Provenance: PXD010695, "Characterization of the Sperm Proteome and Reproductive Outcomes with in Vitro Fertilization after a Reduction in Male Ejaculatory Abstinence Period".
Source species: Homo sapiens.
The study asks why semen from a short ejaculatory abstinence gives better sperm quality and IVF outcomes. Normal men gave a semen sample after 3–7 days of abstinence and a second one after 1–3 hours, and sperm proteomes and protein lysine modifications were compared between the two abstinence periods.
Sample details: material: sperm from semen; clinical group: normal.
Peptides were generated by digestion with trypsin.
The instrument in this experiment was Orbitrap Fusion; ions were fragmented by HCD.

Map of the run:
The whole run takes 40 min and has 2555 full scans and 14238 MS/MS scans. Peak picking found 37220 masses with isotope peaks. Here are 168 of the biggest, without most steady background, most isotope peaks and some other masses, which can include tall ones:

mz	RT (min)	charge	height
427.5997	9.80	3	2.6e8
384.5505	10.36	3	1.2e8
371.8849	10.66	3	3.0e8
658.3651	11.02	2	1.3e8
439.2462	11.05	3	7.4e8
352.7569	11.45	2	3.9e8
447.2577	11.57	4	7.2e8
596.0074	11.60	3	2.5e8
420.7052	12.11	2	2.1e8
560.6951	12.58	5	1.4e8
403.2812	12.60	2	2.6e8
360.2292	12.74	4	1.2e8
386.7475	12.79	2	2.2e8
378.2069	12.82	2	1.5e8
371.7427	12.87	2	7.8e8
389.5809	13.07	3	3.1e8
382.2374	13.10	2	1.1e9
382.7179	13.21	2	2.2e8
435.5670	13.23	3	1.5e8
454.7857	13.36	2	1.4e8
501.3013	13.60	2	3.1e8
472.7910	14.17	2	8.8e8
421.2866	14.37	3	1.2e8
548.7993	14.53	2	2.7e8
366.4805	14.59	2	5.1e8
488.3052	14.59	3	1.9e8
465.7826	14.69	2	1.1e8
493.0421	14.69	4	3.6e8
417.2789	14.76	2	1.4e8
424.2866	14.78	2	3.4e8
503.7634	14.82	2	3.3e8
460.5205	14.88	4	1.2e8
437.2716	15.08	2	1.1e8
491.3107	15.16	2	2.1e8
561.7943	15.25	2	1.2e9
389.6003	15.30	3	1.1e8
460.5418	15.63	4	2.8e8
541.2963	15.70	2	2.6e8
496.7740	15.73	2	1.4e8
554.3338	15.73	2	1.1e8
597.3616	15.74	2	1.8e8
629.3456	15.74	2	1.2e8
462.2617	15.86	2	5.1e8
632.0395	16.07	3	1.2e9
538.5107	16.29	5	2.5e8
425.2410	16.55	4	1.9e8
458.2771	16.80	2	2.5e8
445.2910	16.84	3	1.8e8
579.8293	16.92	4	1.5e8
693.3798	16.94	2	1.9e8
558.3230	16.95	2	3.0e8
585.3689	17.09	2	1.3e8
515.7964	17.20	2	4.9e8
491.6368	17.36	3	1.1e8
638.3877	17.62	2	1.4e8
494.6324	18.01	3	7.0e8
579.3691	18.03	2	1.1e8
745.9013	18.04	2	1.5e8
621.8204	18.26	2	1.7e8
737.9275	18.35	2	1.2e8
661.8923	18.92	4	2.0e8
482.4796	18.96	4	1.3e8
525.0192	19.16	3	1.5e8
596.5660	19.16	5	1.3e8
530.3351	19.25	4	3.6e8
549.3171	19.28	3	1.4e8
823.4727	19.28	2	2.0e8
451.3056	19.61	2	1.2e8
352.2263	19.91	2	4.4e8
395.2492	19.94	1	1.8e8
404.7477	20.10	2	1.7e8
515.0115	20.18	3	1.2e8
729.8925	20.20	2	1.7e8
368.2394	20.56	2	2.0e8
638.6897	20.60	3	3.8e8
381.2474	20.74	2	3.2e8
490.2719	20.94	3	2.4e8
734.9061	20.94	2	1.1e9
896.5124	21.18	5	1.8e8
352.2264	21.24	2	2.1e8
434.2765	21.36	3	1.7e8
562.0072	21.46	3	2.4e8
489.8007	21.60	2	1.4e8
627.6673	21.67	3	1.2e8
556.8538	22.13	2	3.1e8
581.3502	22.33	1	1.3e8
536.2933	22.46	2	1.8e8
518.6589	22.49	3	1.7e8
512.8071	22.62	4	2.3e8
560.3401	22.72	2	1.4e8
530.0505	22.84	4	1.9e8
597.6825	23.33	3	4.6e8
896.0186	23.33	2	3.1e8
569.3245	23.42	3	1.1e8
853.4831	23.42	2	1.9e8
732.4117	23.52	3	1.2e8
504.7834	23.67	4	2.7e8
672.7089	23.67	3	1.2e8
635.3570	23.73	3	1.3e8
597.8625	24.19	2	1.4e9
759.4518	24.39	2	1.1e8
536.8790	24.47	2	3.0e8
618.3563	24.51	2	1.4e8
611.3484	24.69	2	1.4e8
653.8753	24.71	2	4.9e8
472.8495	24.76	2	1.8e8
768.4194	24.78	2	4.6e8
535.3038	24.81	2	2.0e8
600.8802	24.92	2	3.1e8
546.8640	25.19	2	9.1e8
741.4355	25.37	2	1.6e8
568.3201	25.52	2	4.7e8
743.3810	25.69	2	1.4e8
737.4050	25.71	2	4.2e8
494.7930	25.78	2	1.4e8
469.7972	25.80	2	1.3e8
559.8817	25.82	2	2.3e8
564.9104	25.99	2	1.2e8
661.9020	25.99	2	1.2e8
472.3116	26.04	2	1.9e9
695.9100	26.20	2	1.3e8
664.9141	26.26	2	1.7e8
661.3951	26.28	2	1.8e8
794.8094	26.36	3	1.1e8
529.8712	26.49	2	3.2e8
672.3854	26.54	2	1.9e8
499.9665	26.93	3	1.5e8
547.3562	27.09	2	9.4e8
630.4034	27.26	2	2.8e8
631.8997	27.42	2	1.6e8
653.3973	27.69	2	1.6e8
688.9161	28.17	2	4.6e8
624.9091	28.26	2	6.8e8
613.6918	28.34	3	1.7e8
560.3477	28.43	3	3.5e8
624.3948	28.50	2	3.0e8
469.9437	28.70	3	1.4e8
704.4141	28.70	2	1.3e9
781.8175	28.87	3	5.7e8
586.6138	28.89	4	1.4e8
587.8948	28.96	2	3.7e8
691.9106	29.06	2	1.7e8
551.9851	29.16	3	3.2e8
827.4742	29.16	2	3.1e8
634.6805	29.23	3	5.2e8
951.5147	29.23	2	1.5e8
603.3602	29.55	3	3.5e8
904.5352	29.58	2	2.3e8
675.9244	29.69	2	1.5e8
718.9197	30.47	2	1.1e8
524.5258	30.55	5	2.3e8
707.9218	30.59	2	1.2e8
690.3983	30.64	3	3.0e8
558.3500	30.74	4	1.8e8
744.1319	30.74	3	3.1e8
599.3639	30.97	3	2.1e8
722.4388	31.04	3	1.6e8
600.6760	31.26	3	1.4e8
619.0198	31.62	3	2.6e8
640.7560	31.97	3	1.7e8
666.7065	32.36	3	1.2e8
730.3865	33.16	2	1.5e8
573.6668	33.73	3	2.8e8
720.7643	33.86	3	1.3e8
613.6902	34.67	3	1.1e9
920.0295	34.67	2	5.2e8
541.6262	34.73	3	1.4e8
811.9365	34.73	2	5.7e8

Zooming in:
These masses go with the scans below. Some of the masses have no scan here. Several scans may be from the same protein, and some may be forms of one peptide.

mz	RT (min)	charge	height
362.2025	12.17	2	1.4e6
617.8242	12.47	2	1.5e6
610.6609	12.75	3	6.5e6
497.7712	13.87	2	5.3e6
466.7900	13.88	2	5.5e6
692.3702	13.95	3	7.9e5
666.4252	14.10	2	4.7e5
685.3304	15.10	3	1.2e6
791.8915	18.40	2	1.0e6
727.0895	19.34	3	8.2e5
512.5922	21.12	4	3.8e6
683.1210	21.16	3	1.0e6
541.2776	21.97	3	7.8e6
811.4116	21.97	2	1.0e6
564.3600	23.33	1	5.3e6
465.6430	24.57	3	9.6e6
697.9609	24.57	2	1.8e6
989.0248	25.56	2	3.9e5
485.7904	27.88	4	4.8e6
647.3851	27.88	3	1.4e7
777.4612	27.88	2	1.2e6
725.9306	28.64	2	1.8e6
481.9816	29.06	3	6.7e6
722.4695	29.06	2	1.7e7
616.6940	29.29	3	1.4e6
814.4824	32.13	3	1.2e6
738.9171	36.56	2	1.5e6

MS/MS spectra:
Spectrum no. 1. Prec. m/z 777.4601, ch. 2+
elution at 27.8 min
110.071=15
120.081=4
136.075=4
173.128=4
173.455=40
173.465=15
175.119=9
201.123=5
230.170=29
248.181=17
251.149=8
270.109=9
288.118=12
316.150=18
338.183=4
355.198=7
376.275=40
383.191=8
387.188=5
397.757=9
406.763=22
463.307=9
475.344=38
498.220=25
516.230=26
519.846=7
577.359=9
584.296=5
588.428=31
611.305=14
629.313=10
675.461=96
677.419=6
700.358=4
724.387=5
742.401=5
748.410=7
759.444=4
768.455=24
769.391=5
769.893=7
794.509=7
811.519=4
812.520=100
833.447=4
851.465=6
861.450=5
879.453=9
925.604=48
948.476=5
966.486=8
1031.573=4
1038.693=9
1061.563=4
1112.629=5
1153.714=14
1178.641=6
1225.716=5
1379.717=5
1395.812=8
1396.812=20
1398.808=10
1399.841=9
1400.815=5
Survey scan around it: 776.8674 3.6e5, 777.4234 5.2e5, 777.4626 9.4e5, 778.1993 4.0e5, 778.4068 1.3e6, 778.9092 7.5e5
Top hit: EASIDILHSIVK[TMT6plex] (99%)
Protein: 26S proteasome non-ATPase regulatory subunit 11 (PSMD11, O00231)
Ion assignments: 110.071 immonium H, 173.128 internal SI-CO, 201.123 internal SI, 230.170 intact tag, 251.149 internal LH, 270.109 b3-H2O+, 288.118 b3+, 316.150 internal SID, 338.183 internal LHS, 376.275 y1+, 383.191 b4-H2O+, 387.188 internal ASID, 463.307 y6++, 475.344 y2+, 498.220 b5-H2O+, 516.230 b5+, 519.846 y7++, 577.359 y8++, 588.428 y3+, 611.305 b6-H2O+, 629.313 b6+, 675.461 y4+, 677.419 y10++, 724.387 b7-H2O+, 742.401 b7+, 768.455 parent-H2O++, 794.509 y5-H2O+, 812.520 y5+, 851.465 a8+, 861.450 b8-H2O+, 879.453 b8+, 925.604 y6+, 948.476 b9-H2O+, 966.486 b9+, 1038.693 y7+, 1061.563 b10-H2O+, 1153.714 y8+, 1178.641 b11+

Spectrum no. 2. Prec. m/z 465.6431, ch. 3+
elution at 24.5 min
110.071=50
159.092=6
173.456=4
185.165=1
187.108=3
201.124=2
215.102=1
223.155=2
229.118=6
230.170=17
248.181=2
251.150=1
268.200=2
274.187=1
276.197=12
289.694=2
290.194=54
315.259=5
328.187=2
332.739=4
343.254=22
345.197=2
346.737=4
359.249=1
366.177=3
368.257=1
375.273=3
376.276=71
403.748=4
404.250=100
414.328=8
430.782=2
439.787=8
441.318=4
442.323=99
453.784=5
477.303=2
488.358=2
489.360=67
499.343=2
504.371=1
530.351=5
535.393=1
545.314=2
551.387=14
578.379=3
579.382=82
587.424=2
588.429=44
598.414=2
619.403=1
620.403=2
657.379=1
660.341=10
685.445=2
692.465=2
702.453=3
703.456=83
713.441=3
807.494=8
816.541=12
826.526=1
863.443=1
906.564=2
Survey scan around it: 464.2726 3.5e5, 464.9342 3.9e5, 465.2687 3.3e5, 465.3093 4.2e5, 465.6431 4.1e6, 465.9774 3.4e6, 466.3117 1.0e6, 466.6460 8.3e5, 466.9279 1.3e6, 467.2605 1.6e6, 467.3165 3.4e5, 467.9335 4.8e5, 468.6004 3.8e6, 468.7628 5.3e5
Top hit: [TMT6plex]-LVHIDVIK[TMT6plex] (99%)
Protein: Dynein axonemal intermediate chain 1 (DNAI1, Q9UI46)
Ion assignments: 110.071 immonium H, 187.108 internal DV-CO, 201.124 internal ID-CO, 215.102 internal DV, 223.155 internal HI-CO, 229.118 internal ID, 230.170 intact tag, 251.150 internal HI, 290.194 b3++, 315.259 a1+, 328.187 internal IDV, 343.254 b1+, 346.737 b4++, 359.249 y1-NH3+, 366.177 internal HID, 376.276 y1+, 404.250 b5++, 414.328 a2+, 442.323 b2+, 453.784 b6++, 477.303 y6++, 489.360 y2+, 551.387 a3+, 579.382 b3+, 588.429 y3+, 685.445 y4-H2O+, 692.465 b4+, 703.456 y4+, 807.494 b5+, 816.541 y5+, 906.564 b6+

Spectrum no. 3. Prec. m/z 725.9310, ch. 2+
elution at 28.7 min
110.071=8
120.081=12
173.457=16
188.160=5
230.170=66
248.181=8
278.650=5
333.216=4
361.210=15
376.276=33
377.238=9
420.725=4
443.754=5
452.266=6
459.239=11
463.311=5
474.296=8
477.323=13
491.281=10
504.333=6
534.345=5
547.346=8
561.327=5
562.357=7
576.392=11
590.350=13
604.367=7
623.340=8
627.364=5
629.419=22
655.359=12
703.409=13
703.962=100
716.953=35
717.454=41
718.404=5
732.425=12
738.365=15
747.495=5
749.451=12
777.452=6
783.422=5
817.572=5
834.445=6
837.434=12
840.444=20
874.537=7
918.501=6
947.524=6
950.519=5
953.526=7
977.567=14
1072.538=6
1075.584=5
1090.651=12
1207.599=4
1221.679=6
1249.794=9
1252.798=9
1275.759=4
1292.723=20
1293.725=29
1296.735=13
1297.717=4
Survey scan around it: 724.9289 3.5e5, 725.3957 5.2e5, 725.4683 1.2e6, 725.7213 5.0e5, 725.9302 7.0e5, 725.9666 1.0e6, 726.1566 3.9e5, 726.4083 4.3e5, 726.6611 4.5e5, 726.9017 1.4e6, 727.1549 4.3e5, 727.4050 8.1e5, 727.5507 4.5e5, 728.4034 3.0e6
Top hit: [TMT6plex]-MISLC[Carbamidomethyl]LQK[TMT6plex] (99%)
Protein: Serine/threonine-protein kinase OSR1 (OXSR1, O95747)
Ion assignments: 230.170 intact tag, 333.216 a1+, 361.210 b1+, 376.276 y1+, 474.296 b2+, 504.333 y2+, 561.327 b3+, 777.452 y4+, 834.445 b5+, 947.524 b6+, 977.567 y6+, 1075.584 b7+, 1090.651 y7+

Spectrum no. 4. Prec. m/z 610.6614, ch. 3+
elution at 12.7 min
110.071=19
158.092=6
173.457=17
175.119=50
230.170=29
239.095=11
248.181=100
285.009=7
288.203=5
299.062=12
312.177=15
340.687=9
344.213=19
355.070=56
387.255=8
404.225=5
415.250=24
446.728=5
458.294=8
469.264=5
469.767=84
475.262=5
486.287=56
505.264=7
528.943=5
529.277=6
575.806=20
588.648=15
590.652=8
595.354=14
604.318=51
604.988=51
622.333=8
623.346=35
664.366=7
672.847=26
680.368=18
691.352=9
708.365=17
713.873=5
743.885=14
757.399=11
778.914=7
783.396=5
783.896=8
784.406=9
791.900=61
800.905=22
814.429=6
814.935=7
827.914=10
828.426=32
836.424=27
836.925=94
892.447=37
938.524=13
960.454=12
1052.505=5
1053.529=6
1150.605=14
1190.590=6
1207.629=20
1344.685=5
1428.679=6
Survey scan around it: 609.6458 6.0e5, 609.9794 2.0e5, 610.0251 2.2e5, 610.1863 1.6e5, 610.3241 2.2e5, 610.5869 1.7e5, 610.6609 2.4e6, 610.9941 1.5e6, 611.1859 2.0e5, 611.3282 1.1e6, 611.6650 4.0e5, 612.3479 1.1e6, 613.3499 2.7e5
Top hit: unknown

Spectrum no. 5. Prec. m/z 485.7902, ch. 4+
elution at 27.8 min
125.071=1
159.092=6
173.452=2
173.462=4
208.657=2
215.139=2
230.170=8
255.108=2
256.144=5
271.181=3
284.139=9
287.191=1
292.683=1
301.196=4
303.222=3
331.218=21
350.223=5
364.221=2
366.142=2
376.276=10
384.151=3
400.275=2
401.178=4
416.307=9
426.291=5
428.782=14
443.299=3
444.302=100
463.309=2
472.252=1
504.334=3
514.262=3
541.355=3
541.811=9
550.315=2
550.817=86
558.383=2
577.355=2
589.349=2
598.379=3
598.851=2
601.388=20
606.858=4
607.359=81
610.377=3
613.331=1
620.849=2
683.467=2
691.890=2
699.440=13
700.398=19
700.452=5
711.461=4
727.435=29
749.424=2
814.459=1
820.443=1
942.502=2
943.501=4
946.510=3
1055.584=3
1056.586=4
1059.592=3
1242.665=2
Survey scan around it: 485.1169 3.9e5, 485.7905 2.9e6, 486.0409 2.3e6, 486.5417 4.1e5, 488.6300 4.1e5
Top hit: [TMT6plex]-TIPWLEDRVPQK[TMT6plex] (99%)
Protein: Alpha-actinin-4 (ACTN4, O43707)
Ion assignments: 159.092 immonium W, 230.170 intact tag, 256.144 internal PW-CO, 284.139 internal PW, 292.683 y3-NH3++, 301.196 y3++, 303.222 a1+, 331.218 b1+, 376.276 y1+, 401.178 internal EDR, 416.307 a2+, 426.291 b2-H2O+, 428.782 y5++, 444.302 b2+, 504.334 y2+, 514.262 internal LEDR, 541.355 b3+, 541.811 y7-H2O++, 550.817 y7++, 598.851 y8-NH3++, 601.388 y3+, 607.359 y8++, 620.849 b8++, 691.890 y9-NH3++, 699.440 a4+, 700.398 y9++, 700.452 y4+, 727.435 b4+

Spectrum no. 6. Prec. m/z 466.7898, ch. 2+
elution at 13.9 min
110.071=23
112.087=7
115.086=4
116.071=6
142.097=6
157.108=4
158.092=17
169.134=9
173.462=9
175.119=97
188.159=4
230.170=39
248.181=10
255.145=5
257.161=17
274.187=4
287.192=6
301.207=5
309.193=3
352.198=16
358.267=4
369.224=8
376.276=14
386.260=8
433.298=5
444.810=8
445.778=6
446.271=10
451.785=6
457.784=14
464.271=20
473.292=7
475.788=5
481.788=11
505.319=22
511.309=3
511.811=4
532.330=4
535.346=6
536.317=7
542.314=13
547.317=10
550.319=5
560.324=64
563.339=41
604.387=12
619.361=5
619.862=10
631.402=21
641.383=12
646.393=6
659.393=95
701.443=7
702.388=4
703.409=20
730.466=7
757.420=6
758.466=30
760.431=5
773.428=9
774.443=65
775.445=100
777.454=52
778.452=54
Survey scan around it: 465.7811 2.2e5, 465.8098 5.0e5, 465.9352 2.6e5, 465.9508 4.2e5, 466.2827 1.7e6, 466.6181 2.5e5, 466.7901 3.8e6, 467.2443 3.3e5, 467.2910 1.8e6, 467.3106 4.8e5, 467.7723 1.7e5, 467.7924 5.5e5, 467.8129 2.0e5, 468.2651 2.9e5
Top hit: [TMT6plex]-GVSSVVR (99%)
Protein: Phosphorylase b kinase gamma catalytic chain, liver/testis isoform (PHKG2, P15735) (or a close relative)
Ion assignments: 112.087 immonium R-NH3, 157.108 y1-H2O+, 158.092 y1-NH3+, 175.119 y1+, 230.170 intact tag, 257.161 y2-NH3+, 274.187 y2+, 287.192 b1+, 358.267 a2+, 386.260 b2+, 457.784 parent-H2O++, 473.292 b3+, 532.330 a4+, 542.314 b4-H2O+, 547.317 y5+, 560.324 b4+, 631.402 a5+, 641.383 b5-H2O+, 646.393 y6+, 659.393 b5+, 730.466 a6+, 758.466 b6+

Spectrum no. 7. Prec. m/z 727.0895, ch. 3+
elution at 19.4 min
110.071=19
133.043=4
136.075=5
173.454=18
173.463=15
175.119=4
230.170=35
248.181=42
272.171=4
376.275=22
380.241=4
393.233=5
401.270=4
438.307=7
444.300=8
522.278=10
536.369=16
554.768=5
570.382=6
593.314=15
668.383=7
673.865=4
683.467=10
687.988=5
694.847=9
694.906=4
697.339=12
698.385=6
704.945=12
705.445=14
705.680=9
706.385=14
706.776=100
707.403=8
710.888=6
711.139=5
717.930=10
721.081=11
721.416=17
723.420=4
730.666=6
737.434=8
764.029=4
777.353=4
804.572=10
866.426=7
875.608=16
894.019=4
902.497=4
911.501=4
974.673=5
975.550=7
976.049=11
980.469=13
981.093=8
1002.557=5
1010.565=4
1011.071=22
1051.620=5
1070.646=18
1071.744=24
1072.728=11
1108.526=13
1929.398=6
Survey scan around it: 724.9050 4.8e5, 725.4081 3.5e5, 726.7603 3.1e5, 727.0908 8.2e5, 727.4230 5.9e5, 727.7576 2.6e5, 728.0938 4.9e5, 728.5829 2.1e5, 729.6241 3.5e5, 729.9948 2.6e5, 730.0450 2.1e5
Top hit: [TMT6plex]-YEAIC[Carbamidomethyl]NQPVAAK[TMT6plex]K[TMT6plex] (99%)
Protein: Dynein axonemal intermediate chain 1 (DNAI1, Q9UI46)
Ion assignments: 133.043 immonium C(cam), 136.075 immonium Y, 230.170 intact tag, 376.275 y1+, 393.233 b1+, 438.307 y4++, 522.278 b2+, 536.369 y6++, 593.314 b3+, 721.081 parent-H2O+++, 721.416 parent-NH3+++, 737.434 y9++, 804.572 y3+, 866.426 b5+, 875.608 y4+, 894.019 y12++, 902.497 b12++, 974.673 y5+, 980.469 b6+, 1108.526 b7+

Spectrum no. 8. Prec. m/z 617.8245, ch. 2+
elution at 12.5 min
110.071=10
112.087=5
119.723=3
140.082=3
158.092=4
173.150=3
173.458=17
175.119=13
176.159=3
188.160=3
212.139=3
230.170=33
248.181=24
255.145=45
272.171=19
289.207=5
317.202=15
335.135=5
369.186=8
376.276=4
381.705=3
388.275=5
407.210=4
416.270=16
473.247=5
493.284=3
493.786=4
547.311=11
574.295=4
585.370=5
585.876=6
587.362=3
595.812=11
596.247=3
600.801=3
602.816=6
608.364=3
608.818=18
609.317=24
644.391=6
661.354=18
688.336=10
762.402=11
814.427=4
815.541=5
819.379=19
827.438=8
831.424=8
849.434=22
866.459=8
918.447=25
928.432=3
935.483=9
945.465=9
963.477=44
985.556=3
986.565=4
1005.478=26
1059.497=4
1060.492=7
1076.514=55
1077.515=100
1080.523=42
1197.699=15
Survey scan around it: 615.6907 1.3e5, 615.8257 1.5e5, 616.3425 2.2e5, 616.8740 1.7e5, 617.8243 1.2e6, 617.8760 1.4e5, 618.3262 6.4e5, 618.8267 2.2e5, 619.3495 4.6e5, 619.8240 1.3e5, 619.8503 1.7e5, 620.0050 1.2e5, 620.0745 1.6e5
Top hit: [TMT6plex]-SVMNTSNPR (99%)
Protein: Probable phospholipid-transporting ATPase IIA (ATP9A, O75110)
Ion assignments: 112.087 immonium R-NH3, 158.092 y1-NH3+, 175.119 y1+, 230.170 intact tag, 255.145 y2-NH3+, 272.171 y2+, 289.207 a1+, 317.202 b1+, 369.186 y3-NH3+, 388.275 a2+, 416.270 b2+, 473.247 y4+, 547.311 b3+, 574.295 y5+, 608.818 parent-H2O++, 609.317 parent-NH3++, 661.354 b4+, 688.336 y6+, 762.402 b5+, 819.379 y7+, 831.424 b6-H2O+, 849.434 b6+, 918.447 y8+, 935.483 a7+, 945.465 b7-H2O+, 963.477 b7+

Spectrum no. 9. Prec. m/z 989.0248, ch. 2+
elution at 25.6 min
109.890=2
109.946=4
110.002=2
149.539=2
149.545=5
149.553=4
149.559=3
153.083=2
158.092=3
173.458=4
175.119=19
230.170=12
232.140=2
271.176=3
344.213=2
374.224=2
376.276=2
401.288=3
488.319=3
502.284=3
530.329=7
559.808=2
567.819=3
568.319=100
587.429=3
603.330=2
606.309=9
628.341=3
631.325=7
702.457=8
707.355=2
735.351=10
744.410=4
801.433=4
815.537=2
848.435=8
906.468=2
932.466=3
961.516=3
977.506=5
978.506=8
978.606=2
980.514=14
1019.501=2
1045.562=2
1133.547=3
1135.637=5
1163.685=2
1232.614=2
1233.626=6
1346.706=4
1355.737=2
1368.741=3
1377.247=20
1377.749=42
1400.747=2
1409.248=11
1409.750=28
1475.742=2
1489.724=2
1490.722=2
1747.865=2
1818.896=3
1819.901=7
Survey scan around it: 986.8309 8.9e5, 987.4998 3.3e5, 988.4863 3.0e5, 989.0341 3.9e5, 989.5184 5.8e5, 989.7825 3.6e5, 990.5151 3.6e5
Top hit: [TMT6plex]-GSQELGMSNVQELSLR (90%)
Protein: Brefeldin A-inhibited guanine nucleotide-exchange protein 1 (ARFGEF1, Q9Y6D6)
Ion assignments: 158.092 y1-NH3+, 175.119 y1+, 230.170 intact tag, 271.176 y2-NH3+, 374.224 b2+, 488.319 y4+, 502.284 b3+, 603.330 a4+, 631.325 b4+, 744.410 b5+, 801.433 b6+, 932.466 b7+, 1019.501 b8+, 1045.562 y9+, 1133.547 b9+, 1232.614 b10+, 1233.626 y11+, 1346.706 y12+, 1475.742 y13+, 1489.724 b12+, 1490.722 b12+ M+1

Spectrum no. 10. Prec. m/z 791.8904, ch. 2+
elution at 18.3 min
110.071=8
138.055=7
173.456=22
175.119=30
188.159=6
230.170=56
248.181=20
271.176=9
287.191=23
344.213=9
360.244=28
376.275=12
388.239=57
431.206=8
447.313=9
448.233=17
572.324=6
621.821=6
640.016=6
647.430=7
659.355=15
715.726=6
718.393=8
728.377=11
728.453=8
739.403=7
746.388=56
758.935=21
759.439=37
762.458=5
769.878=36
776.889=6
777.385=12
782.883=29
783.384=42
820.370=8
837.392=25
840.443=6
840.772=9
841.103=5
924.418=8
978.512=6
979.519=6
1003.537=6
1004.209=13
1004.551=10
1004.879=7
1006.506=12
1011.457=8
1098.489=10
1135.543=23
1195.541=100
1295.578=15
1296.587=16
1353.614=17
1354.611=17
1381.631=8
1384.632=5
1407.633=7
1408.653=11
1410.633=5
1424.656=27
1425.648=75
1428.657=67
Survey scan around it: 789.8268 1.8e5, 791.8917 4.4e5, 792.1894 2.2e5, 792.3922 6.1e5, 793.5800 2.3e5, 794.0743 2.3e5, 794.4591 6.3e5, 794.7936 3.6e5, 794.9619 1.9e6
Top hit: [TMT6plex]-GTPSSSPYEC[Carbamidomethyl]LR (99%)
Protein: Dynactin subunit 1 (DCTN1, Q14203)
Ion assignments: 175.119 y1+, 230.170 intact tag, 271.176 y2-NH3+, 287.191 b1+, 360.244 a2+, 388.239 b2+, 431.206 y3-NH3+, 448.233 y3+, 572.324 b4+, 659.355 b5+, 718.393 a6+, 728.377 b6-H2O+, 746.388 b6+, 782.883 parent-H2O++, 783.384 parent-NH3++, 820.370 y6-NH3+, 837.392 y6+, 924.418 y7+, 978.512 a8+, 979.519 a8+ M+1, 1006.506 b8+, 1011.457 y8+, 1098.489 y9+, 1135.543 b9+, 1195.541 y10+, 1295.578 b10+, 1296.587 y11+, 1408.653 b11+

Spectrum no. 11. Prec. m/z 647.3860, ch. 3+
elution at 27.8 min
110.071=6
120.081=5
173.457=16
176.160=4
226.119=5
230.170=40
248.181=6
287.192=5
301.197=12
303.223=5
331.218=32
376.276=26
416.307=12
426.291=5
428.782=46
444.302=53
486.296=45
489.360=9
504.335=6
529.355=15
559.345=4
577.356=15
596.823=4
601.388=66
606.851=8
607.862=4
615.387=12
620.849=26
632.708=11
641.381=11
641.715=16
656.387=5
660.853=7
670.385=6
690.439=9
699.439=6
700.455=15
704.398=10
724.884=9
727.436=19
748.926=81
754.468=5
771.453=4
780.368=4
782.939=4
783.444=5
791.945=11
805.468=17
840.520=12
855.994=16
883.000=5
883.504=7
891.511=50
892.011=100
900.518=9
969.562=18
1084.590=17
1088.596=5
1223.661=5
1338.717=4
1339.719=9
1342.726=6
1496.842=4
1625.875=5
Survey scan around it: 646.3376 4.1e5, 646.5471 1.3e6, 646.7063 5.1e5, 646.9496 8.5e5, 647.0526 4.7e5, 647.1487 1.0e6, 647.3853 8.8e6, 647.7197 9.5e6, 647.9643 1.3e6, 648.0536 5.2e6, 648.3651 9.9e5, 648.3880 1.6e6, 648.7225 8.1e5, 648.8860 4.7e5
Same neutral mass as scan 5, at another charge and at about the same time. The peaks in common include scan 5's b4+, b8++, y1+, y2+, y3+, y3++, y4+ and y5++.
Top hit: [TMT6plex]-TIPWLEDRVPQK[TMT6plex] (99%)
Protein: Alpha-actinin-4 (ACTN4, O43707)
Ion assignments: 226.119 internal PQ, 230.170 intact tag, 301.197 y3++, 303.223 a1+, 331.218 b1+, 376.276 y1+, 416.307 a2+, 426.291 b2-H2O+, 428.782 y5++, 444.302 b2+, 486.296 y6++, 504.335 y2+, 601.388 y3+, 620.849 b8++, 641.381 parent-H2O+++, 641.715 parent-NH3+++, 670.385 b9++, 699.439 a4+, 700.455 y4+, 727.436 b4+, 748.926 y10++, 782.939 b11++, 783.444 b11++ M+1, 805.468 y11++, 840.520 b5+, 969.562 b6+, 1084.590 b7+, 1223.661 b8-NH3+, 1496.842 y10+

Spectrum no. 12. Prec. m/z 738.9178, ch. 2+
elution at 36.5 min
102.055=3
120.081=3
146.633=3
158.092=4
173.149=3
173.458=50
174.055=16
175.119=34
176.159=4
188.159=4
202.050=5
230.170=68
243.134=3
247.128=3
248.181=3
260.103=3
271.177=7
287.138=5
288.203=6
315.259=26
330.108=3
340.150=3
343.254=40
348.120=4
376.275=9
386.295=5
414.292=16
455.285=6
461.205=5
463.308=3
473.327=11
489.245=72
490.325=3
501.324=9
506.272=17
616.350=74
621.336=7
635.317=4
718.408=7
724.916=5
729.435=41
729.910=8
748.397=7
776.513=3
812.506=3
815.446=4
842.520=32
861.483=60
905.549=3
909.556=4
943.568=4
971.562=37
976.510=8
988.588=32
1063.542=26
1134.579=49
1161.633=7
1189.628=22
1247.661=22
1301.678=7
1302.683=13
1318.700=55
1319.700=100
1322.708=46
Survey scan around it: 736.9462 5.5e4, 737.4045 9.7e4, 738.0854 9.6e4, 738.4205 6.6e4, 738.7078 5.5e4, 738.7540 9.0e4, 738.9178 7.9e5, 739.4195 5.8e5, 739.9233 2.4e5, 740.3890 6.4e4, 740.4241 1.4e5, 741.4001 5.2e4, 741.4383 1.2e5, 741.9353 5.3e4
Top hit: [TMT6plex]-LASDLLEW[Dioxidation]IR (90%)
Protein: Alpha-actinin-4 (ACTN4, O43707) (or a close relative)
Ion assignments: 102.055 immonium E, 158.092 y1-NH3+, 175.119 y1+, 230.170 intact tag, 243.134 internal LE, 271.177 y2-NH3+, 288.203 y2+, 315.259 a1+, 330.108 internal EW[Dioxidation]-H2O, 343.254 b1+, 348.120 internal EW[Dioxidation], 386.295 a2+, 414.292 b2+, 461.205 internal LEW[Dioxidation], 473.327 a3+, 489.245 y3-NH3+, 501.324 b3+, 506.272 y3+, 616.350 b4+, 635.317 y4+, 729.435 b5+, 729.910 parent-H2O++, 748.397 y5+, 842.520 b6+, 861.483 y6+, 943.568 a7+, 971.562 b7+, 976.510 y7+, 1063.542 y8+, 1134.579 y9+, 1161.633 a8+, 1189.628 b8+

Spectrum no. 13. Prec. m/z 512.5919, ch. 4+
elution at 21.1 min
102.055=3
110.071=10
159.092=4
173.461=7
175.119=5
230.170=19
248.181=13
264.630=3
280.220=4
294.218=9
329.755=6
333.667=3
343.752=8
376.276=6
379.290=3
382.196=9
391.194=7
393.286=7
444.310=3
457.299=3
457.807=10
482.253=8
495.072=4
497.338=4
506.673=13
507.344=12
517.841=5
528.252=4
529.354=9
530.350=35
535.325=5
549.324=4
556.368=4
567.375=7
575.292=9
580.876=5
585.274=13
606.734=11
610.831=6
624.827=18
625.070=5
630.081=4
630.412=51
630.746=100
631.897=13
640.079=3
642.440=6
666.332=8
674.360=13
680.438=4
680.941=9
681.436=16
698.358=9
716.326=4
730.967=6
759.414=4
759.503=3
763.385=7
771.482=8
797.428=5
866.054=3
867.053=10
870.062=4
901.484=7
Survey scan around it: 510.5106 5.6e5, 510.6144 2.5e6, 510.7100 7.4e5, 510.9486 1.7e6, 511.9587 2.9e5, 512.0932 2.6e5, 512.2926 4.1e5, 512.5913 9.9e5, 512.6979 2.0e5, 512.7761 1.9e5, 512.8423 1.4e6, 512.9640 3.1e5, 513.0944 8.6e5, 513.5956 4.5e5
Top hit: [TMT6plex]-K[TMT6plex]VVEVFK[TMT6plex]PGK[TMT6plex] (99%)
Protein: S-adenosylmethionine decarboxylase proenzyme (AMD1, P17707)
Ion assignments: 102.055 immonium E, 230.170 intact tag, 294.218 b1++, 343.752 b2++, 376.276 y1+, 393.286 b3++, 444.310 y4++, 457.807 b4++, 506.673 b7+++, 507.344 b5++, 517.841 y5++, 530.350 y3+, 567.375 y6++, 580.876 b6++, 631.897 y7++, 681.436 y8++, 730.967 y9++, 759.503 b7++

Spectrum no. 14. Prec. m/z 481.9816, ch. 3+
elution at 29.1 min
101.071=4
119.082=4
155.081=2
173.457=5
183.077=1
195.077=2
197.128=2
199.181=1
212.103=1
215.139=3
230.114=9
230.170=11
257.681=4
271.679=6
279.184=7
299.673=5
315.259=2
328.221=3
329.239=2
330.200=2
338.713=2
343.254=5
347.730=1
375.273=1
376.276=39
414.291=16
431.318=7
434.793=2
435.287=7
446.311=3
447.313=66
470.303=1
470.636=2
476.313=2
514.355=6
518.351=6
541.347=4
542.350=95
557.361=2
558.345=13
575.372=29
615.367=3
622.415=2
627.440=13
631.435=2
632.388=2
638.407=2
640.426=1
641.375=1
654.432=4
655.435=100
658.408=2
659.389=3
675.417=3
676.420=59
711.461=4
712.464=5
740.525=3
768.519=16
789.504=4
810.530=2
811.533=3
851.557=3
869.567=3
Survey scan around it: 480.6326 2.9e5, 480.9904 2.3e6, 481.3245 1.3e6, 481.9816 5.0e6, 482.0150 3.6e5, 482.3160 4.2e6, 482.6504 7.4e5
Top hit: [TMT6plex]-LAQLITQAK[TMT6plex] (99%)
Protein: Sphingomyelin phosphodiesterase 4 (SMPD4, Q9NXE4)
Ion assignments: 101.071 immonium Q, 197.128 internal IT-H2O, 212.103 internal TQ-H2O, 215.139 internal IT, 230.114 internal TQ, 230.170 intact tag, 315.259 a1+, 328.221 internal LIT, 330.200 y4-NH3++, 338.713 y4++, 343.254 b1+, 376.276 y1+, 414.291 b2+, 447.313 y2+, 514.355 a3+, 542.350 b3+, 557.361 y3-H2O+, 558.345 y3-NH3+, 575.372 y3+, 627.440 a4+, 638.407 b4-NH3+, 655.435 b4+, 658.408 y4-H2O+, 659.389 y4-NH3+, 676.420 y4+, 740.525 a5+, 768.519 b5+, 789.504 y5+, 851.557 b6-H2O+, 869.567 b6+
Another precursor seems to contribute: [TMT6plex]-VPITAVIAAK[TMT6plex] [z=3] - 518.351 y3+, 631.435 y4+, 640.426 b4+, 711.461 b5+, 810.530 b6+

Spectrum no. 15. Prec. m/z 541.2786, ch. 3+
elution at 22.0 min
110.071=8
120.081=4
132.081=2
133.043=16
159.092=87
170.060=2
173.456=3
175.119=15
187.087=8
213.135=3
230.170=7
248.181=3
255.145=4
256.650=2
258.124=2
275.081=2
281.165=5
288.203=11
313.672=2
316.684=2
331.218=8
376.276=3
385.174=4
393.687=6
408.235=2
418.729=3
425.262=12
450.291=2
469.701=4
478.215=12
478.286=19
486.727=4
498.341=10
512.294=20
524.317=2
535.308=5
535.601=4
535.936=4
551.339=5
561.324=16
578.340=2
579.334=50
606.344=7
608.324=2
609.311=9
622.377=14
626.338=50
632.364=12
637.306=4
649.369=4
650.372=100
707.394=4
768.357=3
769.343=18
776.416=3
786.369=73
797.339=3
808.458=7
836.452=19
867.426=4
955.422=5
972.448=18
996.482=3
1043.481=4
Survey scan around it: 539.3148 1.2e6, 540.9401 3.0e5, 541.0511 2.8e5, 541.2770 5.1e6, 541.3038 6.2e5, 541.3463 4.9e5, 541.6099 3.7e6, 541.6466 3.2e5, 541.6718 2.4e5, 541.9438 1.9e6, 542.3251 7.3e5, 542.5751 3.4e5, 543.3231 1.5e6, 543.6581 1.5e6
Top hit: [TMT6plex]-TFTAWC[Carbamidomethyl]NSHLR (90%)
Protein: Alpha-actinin-4 (ACTN4, O43707) (or a close relative)
Ion assignments: 110.071 immonium H, 120.081 immonium F, 133.043 immonium C(cam), 159.092 immonium W, 175.119 y1+, 213.135 y3++, 230.170 intact tag, 256.650 y4++, 258.124 internal AW, 275.081 internal C[Carbamidomethyl]N, 288.203 y2+, 313.672 y5++, 331.218 b1+, 385.174 y6-NH3++, 393.687 y6++, 408.235 y3-NH3+, 425.262 y3+, 450.291 a2+, 478.215 y7-NH3++, 478.286 b2+, 486.727 y7++, 512.294 y4+, 535.601 parent-NH3+++, 535.936 parent-NH3+++ M+1, 551.339 a3+, 561.324 b3-H2O+, 579.334 b3+, 608.324 y5-H2O+, 609.311 y5-NH3+, 622.377 a4+, 626.338 y5+, 632.364 b4-H2O+, 650.372 b4+, 768.357 y6-H2O+, 769.343 y6-NH3+, 786.369 y6+, 808.458 a5+, 836.452 b5+, 955.422 y7-NH3+, 972.448 y7+, 996.482 b6+, 1043.481 y8+

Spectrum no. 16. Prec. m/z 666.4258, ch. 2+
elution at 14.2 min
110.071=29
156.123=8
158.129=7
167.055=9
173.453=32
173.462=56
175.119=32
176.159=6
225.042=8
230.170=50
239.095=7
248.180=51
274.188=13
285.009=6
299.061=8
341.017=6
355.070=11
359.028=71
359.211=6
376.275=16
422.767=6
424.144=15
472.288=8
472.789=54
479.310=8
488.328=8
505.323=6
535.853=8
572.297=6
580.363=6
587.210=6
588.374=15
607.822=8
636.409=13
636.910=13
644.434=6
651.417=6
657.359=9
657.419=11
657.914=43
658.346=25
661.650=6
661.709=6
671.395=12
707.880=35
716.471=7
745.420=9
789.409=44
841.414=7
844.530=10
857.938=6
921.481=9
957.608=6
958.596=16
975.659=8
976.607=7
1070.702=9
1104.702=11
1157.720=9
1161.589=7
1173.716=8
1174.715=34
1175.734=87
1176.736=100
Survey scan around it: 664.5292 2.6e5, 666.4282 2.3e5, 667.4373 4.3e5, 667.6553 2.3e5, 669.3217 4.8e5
Top hit: [TMT6plex]-K[TMT6plex]QEIISR (55%)
Protein: Cilia- and flagella-associated protein 74 (CFAP74, Q9C0B2), if the peptide is right
Ion assignments: 175.119 y1+, 230.170 intact tag, 479.310 b4++, 535.853 b5++, 657.419 parent-H2O++, 657.914 parent-NH3++, 745.420 y6+, 844.530 b3+, 957.608 b4+, 1070.702 b5+, 1157.720 b6+

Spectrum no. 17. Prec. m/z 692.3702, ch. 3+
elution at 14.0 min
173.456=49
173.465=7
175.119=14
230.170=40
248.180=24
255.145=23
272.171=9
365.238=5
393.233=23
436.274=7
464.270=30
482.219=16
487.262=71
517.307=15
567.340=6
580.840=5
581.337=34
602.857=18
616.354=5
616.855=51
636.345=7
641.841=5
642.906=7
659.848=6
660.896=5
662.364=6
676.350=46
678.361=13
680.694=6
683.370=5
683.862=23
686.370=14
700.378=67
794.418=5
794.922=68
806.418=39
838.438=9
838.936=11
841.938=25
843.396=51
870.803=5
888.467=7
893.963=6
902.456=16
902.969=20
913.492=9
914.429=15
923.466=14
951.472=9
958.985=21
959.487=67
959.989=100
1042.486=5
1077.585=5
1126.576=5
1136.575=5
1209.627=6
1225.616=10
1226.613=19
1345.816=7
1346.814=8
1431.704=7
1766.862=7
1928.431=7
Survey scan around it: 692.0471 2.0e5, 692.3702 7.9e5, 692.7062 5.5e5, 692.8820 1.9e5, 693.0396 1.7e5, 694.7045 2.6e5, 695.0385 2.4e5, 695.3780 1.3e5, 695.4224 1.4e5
Top hit: [TMT6plex]-YAPDK[TMT6plex]QAPGSDSQPR (99%)
Protein: Sphingomyelin phosphodiesterase 4 (SMPD4, Q9NXE4)
Ion assignments: 175.119 y1+, 230.170 intact tag, 255.145 y2-NH3+, 272.171 y2+, 365.238 a1+, 393.233 b1+, 436.274 a2+, 464.270 b2+, 487.262 y4+, 517.307 b5++, 581.337 b6++, 616.855 b7++, 676.350 b4+, 686.370 parent-H2O+++, 700.378 y11++, 794.922 b11++, 806.418 y13++, 838.438 b12++, 838.936 b12++ M+1, 841.938 y14++, 843.396 y8+, 914.429 y9+, 1042.486 y10+

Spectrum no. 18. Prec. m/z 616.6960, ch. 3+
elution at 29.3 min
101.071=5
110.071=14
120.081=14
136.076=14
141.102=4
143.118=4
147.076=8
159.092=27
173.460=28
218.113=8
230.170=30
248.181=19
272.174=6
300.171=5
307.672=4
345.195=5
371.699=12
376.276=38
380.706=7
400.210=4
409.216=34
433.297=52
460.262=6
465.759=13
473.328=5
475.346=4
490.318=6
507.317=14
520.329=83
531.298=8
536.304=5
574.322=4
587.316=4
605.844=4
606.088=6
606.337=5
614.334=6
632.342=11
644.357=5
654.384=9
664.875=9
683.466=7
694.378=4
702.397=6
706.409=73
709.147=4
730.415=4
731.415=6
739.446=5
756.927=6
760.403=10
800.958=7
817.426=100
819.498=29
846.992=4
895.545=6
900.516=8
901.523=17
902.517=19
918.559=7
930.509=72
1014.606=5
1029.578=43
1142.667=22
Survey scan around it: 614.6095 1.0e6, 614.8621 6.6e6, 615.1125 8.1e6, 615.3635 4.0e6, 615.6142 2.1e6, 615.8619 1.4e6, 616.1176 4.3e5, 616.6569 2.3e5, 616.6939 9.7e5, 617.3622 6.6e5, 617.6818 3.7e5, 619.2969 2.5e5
Top hit: [TMT6plex]-TEATQGLVLWSGK[TMT6plex] (99%)
Protein: Agrin (AGRN, O00468)
Ion assignments: 101.071 immonium Q, 159.092 immonium W, 230.170 intact tag, 272.174 internal LW-CO, 300.171 internal LW, 345.195 y4-NH3++, 376.276 y1+, 433.297 y2+, 460.262 b2+, 507.317 y7-H2O++, 520.329 y3+, 531.298 b3+, 614.334 b4-H2O+, 632.342 b4+, 706.409 y4+, 760.403 b5+, 817.426 b6+, 819.498 y5+, 902.517 a7+, 918.559 y6+, 930.509 b7+, 1029.578 b8+, 1142.667 b9+

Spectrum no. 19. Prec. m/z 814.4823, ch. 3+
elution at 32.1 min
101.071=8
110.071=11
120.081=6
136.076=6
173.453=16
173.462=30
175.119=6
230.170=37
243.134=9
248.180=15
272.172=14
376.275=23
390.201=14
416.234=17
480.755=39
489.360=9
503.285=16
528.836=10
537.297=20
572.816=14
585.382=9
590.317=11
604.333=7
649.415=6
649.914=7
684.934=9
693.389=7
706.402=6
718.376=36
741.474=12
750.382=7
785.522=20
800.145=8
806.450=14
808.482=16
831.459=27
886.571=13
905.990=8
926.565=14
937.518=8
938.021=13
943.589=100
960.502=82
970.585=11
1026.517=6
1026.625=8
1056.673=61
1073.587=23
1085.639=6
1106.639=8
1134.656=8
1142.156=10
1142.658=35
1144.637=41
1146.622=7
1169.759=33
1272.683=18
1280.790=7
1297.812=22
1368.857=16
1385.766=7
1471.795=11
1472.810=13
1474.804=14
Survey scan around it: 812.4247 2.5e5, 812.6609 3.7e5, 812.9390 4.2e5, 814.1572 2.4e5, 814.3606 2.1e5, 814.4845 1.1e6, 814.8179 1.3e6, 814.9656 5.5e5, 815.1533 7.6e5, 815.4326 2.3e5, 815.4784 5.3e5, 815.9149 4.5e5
Top hit: [TMT6plex]-C[Carbamidomethyl]ISQLELAQLIGTGVK[TMT6plex]PR (99%)
Protein: Brefeldin A-inhibited guanine nucleotide-exchange protein 1 (ARFGEF1, Q9Y6D6)
Ion assignments: 101.071 immonium Q, 175.119 y1+, 230.170 intact tag, 243.134 internal LE, 272.172 y2+, 390.201 b1+, 503.285 b2+, 528.836 y8++, 585.382 y9++, 590.317 b3+, 649.415 y10++, 649.914 y10++ M+1, 684.934 y11++, 718.376 b4+, 741.474 y12++, 785.522 y5+, 808.482 parent-H2O+++, 831.459 b5+, 886.571 y6+, 926.565 y15++, 943.589 y7+, 960.502 b6+, 1026.625 y17++, 1056.673 y8+, 1073.587 b7+, 1085.639 b16++, 1169.759 y9+, 1272.683 b9+, 1280.790 y10-NH3+, 1297.812 y10+, 1368.857 y11+, 1385.766 b10+

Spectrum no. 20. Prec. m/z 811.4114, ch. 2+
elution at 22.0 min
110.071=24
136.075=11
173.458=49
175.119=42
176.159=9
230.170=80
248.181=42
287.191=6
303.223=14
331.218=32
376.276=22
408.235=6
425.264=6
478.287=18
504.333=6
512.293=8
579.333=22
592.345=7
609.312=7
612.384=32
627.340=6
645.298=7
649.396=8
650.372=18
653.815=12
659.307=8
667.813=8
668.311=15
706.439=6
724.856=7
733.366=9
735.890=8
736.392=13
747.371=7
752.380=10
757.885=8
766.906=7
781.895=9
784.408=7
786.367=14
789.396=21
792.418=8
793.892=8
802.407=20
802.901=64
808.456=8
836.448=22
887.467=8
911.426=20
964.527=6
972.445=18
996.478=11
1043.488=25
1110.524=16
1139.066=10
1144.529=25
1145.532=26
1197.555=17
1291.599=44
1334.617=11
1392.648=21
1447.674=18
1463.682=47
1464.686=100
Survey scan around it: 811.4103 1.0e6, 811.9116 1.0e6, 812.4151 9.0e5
Same neutral mass as scan 15, in a different charge state and at about the same time. Shared peaks include scan 15's b5+, b6+, y1+, y3+, y4+, y6+, y7+ and y8+.
Top hit: [TMT6plex]-TFTAWC[Carbamidomethyl]NSHLR (99%)
Protein: Alpha-actinin-4 (ACTN4, O43707) (or a close relative)
Ion assignments: 110.071 immonium H, 175.119 y1+, 230.170 intact tag, 303.223 a1+, 331.218 b1+, 408.235 y3-NH3+, 425.264 y3+, 478.287 b2+, 512.293 y4+, 579.333 b3+, 609.312 y5-NH3+, 650.372 b4+, 667.813 b9++, 786.367 y6+, 802.407 parent-H2O++, 802.901 parent-NH3++, 808.456 a5+, 836.448 b5+, 972.445 y7+, 996.478 b6+, 1043.488 y8+, 1110.524 b7+, 1144.529 y9+, 1145.532 y9+ M+1, 1197.555 b8+, 1291.599 y10+, 1334.617 b9+

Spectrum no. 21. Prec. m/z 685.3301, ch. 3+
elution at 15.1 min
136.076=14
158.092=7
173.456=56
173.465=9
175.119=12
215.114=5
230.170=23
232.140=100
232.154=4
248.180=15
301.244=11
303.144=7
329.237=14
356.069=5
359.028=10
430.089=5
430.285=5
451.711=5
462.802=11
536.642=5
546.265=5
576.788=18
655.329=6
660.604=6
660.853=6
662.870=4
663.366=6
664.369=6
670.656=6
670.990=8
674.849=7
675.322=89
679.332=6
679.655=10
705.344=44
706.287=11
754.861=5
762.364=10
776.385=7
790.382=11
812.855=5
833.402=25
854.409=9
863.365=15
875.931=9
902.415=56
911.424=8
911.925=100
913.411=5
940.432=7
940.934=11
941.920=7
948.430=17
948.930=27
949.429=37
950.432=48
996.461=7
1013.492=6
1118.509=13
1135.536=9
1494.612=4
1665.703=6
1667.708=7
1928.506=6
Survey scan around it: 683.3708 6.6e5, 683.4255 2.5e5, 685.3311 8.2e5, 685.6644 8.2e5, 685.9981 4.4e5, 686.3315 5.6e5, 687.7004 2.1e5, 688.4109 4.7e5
Top hit: [TMT6plex]-VTC[Carbamidomethyl]DGAYRPVC[Carbamidomethyl]AQDGR (99%)
Protein: Agrin (AGRN, O00468)
Ion assignments: 136.076 immonium Y, 158.092 y1-NH3+, 175.119 y1+, 215.114 y2-NH3+, 230.170 intact tag, 232.140 y2+, 301.244 a1+, 329.237 b1+, 430.285 b2+, 451.711 y8++, 546.265 y5+, 576.788 b8++, 674.849 b10++, 675.322 y12++, 679.332 parent-H2O+++, 679.655 parent-NH3+++, 705.344 b4+, 706.287 y6+, 754.861 b11++, 762.364 b5+, 790.382 b12++, 812.855 y14++, 833.402 b6+, 854.409 b13++, 902.415 y8+, 911.925 b14++, 940.432 b15++, 940.934 b15++ M+1, 996.461 b7+, 1135.536 b8-NH3+

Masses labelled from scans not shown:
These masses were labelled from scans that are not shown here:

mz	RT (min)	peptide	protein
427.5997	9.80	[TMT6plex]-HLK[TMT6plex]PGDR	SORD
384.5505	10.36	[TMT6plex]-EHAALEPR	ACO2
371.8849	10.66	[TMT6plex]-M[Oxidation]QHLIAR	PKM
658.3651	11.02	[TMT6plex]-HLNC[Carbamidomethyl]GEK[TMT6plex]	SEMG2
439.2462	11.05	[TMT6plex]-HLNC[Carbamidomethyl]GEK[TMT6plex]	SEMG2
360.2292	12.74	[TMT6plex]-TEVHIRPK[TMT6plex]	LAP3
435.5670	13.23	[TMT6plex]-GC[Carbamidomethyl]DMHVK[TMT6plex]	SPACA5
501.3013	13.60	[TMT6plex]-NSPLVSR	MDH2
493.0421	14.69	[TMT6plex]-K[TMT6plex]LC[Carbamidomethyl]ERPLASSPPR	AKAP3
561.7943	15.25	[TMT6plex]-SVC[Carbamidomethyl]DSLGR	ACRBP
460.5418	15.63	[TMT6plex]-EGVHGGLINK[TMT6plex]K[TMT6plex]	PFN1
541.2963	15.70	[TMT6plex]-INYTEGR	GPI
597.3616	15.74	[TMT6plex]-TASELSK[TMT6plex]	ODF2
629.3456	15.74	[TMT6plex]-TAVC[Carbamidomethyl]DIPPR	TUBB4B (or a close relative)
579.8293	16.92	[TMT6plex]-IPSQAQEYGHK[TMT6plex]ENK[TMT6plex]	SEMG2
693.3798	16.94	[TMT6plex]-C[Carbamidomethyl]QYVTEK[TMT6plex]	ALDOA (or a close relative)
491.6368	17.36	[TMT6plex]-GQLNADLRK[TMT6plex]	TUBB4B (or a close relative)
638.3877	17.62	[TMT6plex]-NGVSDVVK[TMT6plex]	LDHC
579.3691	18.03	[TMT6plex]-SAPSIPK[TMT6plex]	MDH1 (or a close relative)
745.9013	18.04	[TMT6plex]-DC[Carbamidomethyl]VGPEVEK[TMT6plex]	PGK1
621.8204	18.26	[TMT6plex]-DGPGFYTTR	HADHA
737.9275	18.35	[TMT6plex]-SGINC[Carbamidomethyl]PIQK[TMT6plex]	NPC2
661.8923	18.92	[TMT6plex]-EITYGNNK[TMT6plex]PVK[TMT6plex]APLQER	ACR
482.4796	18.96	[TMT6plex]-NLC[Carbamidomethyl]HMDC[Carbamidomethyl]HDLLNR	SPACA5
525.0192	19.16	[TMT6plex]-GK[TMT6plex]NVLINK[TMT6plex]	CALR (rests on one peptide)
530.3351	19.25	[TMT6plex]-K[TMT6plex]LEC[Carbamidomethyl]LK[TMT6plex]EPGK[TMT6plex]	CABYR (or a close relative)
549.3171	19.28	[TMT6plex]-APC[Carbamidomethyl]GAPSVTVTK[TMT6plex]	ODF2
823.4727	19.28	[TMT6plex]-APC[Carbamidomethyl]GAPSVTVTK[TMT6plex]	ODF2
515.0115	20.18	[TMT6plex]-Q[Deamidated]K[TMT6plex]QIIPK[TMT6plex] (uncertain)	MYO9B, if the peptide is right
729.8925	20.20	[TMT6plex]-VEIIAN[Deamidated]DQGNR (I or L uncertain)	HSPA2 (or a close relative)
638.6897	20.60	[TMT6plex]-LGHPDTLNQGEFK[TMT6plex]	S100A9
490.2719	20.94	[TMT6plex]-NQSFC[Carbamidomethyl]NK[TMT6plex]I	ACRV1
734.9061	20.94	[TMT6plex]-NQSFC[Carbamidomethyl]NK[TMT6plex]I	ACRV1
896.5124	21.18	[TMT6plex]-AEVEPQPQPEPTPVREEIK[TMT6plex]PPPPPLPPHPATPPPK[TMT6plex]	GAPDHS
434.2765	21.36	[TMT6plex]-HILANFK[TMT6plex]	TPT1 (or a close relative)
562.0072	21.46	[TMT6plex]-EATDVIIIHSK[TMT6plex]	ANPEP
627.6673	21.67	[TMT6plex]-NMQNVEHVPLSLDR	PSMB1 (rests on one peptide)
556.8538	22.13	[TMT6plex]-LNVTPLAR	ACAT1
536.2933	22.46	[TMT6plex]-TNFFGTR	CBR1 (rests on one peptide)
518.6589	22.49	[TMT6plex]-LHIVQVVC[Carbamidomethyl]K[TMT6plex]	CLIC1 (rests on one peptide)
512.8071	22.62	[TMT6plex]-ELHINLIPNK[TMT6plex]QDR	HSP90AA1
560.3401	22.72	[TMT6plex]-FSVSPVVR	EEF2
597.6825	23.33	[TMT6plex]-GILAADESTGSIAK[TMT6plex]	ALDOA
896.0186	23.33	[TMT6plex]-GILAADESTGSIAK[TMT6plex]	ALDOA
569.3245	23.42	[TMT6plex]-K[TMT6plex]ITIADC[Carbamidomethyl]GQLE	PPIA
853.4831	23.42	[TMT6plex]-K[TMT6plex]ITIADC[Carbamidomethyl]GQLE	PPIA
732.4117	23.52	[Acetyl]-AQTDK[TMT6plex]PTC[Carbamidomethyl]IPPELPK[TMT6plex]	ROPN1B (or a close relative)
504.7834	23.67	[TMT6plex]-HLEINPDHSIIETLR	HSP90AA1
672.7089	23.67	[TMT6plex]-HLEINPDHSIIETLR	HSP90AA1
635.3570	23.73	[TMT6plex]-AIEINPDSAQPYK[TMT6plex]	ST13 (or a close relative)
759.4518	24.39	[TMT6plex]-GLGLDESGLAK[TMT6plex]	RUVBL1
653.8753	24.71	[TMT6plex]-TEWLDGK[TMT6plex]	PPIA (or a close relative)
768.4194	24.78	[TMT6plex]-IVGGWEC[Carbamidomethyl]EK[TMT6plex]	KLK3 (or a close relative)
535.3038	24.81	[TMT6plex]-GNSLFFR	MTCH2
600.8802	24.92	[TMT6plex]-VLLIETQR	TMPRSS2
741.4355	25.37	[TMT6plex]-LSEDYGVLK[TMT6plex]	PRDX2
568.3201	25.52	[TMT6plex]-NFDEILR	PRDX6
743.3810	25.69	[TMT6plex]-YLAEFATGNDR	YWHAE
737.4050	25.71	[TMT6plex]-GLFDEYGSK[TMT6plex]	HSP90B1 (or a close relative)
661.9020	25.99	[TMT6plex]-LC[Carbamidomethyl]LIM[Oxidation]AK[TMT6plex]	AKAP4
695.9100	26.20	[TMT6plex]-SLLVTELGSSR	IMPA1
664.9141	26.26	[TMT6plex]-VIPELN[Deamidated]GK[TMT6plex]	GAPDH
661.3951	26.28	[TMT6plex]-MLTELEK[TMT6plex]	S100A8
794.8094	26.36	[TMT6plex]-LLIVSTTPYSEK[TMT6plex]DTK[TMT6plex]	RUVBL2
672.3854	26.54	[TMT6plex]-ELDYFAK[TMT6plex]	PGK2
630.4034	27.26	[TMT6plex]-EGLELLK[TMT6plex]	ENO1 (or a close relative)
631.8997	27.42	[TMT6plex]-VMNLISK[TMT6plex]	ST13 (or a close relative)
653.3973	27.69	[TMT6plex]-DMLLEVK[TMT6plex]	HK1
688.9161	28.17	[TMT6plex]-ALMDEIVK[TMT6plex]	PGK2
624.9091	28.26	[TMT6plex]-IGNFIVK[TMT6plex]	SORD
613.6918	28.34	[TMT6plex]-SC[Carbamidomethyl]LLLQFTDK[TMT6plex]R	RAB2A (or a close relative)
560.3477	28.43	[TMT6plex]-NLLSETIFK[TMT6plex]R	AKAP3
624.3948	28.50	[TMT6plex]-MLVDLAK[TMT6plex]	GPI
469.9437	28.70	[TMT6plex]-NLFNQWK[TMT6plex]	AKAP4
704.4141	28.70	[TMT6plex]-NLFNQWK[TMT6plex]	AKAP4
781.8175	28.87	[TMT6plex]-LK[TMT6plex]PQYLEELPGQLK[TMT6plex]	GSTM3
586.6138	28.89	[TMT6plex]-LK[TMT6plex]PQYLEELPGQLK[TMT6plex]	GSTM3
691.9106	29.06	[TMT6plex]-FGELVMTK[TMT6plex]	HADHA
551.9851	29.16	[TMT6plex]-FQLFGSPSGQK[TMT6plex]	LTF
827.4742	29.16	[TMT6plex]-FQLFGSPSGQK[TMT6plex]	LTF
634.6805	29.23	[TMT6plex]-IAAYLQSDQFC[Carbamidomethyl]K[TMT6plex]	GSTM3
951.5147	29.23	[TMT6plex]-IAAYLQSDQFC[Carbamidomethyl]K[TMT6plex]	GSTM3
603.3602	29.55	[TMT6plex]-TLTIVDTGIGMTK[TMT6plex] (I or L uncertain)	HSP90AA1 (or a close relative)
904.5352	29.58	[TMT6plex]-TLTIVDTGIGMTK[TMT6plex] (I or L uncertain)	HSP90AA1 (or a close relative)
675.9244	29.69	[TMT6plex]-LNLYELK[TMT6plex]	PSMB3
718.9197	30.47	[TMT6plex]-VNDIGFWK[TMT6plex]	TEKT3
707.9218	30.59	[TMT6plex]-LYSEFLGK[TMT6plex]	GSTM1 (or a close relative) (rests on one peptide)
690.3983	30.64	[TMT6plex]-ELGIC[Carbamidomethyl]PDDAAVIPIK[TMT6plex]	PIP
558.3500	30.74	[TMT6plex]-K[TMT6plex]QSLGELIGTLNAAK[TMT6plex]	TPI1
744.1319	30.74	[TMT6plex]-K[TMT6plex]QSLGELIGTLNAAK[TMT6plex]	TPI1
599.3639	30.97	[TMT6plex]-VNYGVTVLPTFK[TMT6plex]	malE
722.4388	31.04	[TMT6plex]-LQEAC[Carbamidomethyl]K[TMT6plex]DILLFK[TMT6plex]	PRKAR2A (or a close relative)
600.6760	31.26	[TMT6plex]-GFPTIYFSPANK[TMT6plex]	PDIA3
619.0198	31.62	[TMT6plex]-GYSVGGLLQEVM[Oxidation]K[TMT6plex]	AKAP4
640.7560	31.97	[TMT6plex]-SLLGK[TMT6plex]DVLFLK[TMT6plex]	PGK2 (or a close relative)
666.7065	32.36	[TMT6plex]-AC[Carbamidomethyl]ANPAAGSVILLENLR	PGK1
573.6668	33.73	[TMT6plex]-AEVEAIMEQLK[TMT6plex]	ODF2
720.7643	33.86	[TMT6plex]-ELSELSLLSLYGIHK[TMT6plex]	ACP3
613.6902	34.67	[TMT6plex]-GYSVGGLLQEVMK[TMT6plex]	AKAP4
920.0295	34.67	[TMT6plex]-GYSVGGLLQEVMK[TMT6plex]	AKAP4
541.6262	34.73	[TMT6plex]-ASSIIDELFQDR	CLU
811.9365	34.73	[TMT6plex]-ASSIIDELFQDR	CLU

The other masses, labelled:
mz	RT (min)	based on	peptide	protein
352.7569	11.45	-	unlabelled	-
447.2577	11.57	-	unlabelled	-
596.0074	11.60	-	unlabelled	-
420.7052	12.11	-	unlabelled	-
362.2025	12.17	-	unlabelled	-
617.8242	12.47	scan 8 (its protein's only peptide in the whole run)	[TMT6plex]-SVMNTSNPR	ATP9A (rests on one peptide)
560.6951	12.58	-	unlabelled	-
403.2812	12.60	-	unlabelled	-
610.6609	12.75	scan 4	unlabelled	-
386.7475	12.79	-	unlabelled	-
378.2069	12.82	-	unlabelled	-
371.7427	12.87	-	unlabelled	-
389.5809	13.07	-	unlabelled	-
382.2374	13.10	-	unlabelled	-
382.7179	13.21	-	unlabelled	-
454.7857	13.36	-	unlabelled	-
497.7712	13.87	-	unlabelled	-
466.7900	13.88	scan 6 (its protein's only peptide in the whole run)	[TMT6plex]-GVSSVVR	PHKG2 (or a close relative) (rests on one peptide)
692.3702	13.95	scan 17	[TMT6plex]-YAPDK[TMT6plex]QAPGSDSQPR	SMPD4
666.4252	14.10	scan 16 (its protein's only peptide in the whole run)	[TMT6plex]-K[TMT6plex]QEIISR (uncertain)	CFAP74, if the peptide is right (rests on one peptide)
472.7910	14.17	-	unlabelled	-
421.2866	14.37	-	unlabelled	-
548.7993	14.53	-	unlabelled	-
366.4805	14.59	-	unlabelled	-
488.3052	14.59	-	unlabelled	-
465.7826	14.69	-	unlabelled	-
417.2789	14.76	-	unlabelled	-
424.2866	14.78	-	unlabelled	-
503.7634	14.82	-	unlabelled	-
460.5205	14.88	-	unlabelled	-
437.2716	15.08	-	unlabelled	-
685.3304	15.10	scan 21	[TMT6plex]-VTC[Carbamidomethyl]DGAYRPVC[Carbamidomethyl]AQDGR	AGRN
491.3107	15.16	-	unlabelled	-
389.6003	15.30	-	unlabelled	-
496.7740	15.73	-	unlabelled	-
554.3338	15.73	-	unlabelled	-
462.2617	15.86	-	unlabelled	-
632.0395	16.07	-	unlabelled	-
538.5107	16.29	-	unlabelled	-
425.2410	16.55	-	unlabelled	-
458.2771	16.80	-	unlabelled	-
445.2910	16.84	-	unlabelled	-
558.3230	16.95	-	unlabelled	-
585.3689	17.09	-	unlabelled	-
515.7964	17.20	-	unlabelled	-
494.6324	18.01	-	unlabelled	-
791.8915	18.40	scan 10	[TMT6plex]-GTPSSSPYEC[Carbamidomethyl]LR	DCTN1
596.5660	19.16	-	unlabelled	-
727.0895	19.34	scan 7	[TMT6plex]-YEAIC[Carbamidomethyl]NQPVAAK[TMT6plex]K[TMT6plex]	DNAI1
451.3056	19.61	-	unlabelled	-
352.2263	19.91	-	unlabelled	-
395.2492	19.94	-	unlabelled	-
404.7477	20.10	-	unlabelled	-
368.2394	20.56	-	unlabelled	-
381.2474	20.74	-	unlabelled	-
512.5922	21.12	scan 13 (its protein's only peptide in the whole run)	[TMT6plex]-K[TMT6plex]VVEVFK[TMT6plex]PGK[TMT6plex]	AMD1 (rests on one peptide)
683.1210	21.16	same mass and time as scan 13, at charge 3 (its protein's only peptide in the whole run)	[TMT6plex]-K[TMT6plex]VVEVFK[TMT6plex]PGK[TMT6plex]	AMD1 (rests on one peptide)
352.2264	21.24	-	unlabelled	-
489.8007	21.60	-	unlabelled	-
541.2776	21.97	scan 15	[TMT6plex]-TFTAWC[Carbamidomethyl]NSHLR	ACTN4 (or a close relative)
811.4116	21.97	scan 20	[TMT6plex]-TFTAWC[Carbamidomethyl]NSHLR	ACTN4 (or a close relative)
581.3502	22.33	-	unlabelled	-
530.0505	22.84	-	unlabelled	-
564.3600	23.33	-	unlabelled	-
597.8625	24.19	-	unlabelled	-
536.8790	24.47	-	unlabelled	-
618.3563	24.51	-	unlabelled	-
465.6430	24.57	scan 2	[TMT6plex]-LVHIDVIK[TMT6plex]	DNAI1
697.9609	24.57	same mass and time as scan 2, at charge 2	[TMT6plex]-LVHIDVIK[TMT6plex]	DNAI1
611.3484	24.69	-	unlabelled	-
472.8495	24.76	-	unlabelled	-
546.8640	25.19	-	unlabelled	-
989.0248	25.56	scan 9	[TMT6plex]-GSQELGMSNVQELSLR	ARFGEF1
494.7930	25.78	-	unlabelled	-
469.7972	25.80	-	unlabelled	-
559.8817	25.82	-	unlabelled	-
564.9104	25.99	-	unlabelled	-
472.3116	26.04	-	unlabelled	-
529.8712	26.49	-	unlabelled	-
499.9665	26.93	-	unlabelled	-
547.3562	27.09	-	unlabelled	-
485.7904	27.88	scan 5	[TMT6plex]-TIPWLEDRVPQK[TMT6plex]	ACTN4
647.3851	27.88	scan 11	[TMT6plex]-TIPWLEDRVPQK[TMT6plex]	ACTN4
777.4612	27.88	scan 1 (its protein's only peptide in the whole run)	EASIDILHSIVK[TMT6plex]	PSMD11 (rests on one peptide)
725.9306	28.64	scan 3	[TMT6plex]-MISLC[Carbamidomethyl]LQK[TMT6plex]	OXSR1
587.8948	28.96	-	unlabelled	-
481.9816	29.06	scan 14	[TMT6plex]-LAQLITQAK[TMT6plex]	SMPD4
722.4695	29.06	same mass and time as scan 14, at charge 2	[TMT6plex]-LAQLITQAK[TMT6plex]	SMPD4
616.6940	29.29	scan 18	[TMT6plex]-TEATQGLVLWSGK[TMT6plex]	AGRN
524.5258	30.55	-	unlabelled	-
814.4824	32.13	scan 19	[TMT6plex]-C[Carbamidomethyl]ISQLELAQLIGTGVK[TMT6plex]PR	ARFGEF1
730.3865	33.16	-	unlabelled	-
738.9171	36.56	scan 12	[TMT6plex]-LASDLLEW[Dioxidation]IR	ACTN4 (or a close relative)

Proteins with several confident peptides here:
- Scans 2 and 7: 2 peptides of Dynein axonemal intermediate chain 1 (DNAI1, Q9UI46). These scans cover residues 470-477 and 617-629 of its 699 residues.
- Scans 5, 11, 12, 15 and 20: 3 peptides of Alpha-actinin-4 (ACTN4, O43707). These scans cover residues 55-65, 301-310 and 312-323 of its 911 residues. 2 of the peptides could also come from a close relative.
- Scans 9 and 19: 2 peptides of Brefeldin A-inhibited guanine nucleotide-exchange protein 1 (ARFGEF1, Q9Y6D6). These scans cover residues 594-609 and 1050-1067 of its 1849 residues.
- Scans 14 and 17: 2 peptides of Sphingomyelin phosphodiesterase 4 (SMPD4, Q9NXE4). These scans cover residues 449-463 and 596-604 of its 866 residues.
- Scans 18 and 21: 2 peptides of Agrin (AGRN, O00468). These scans cover residues 419-434 and 1922-1934 of its 2068 residues.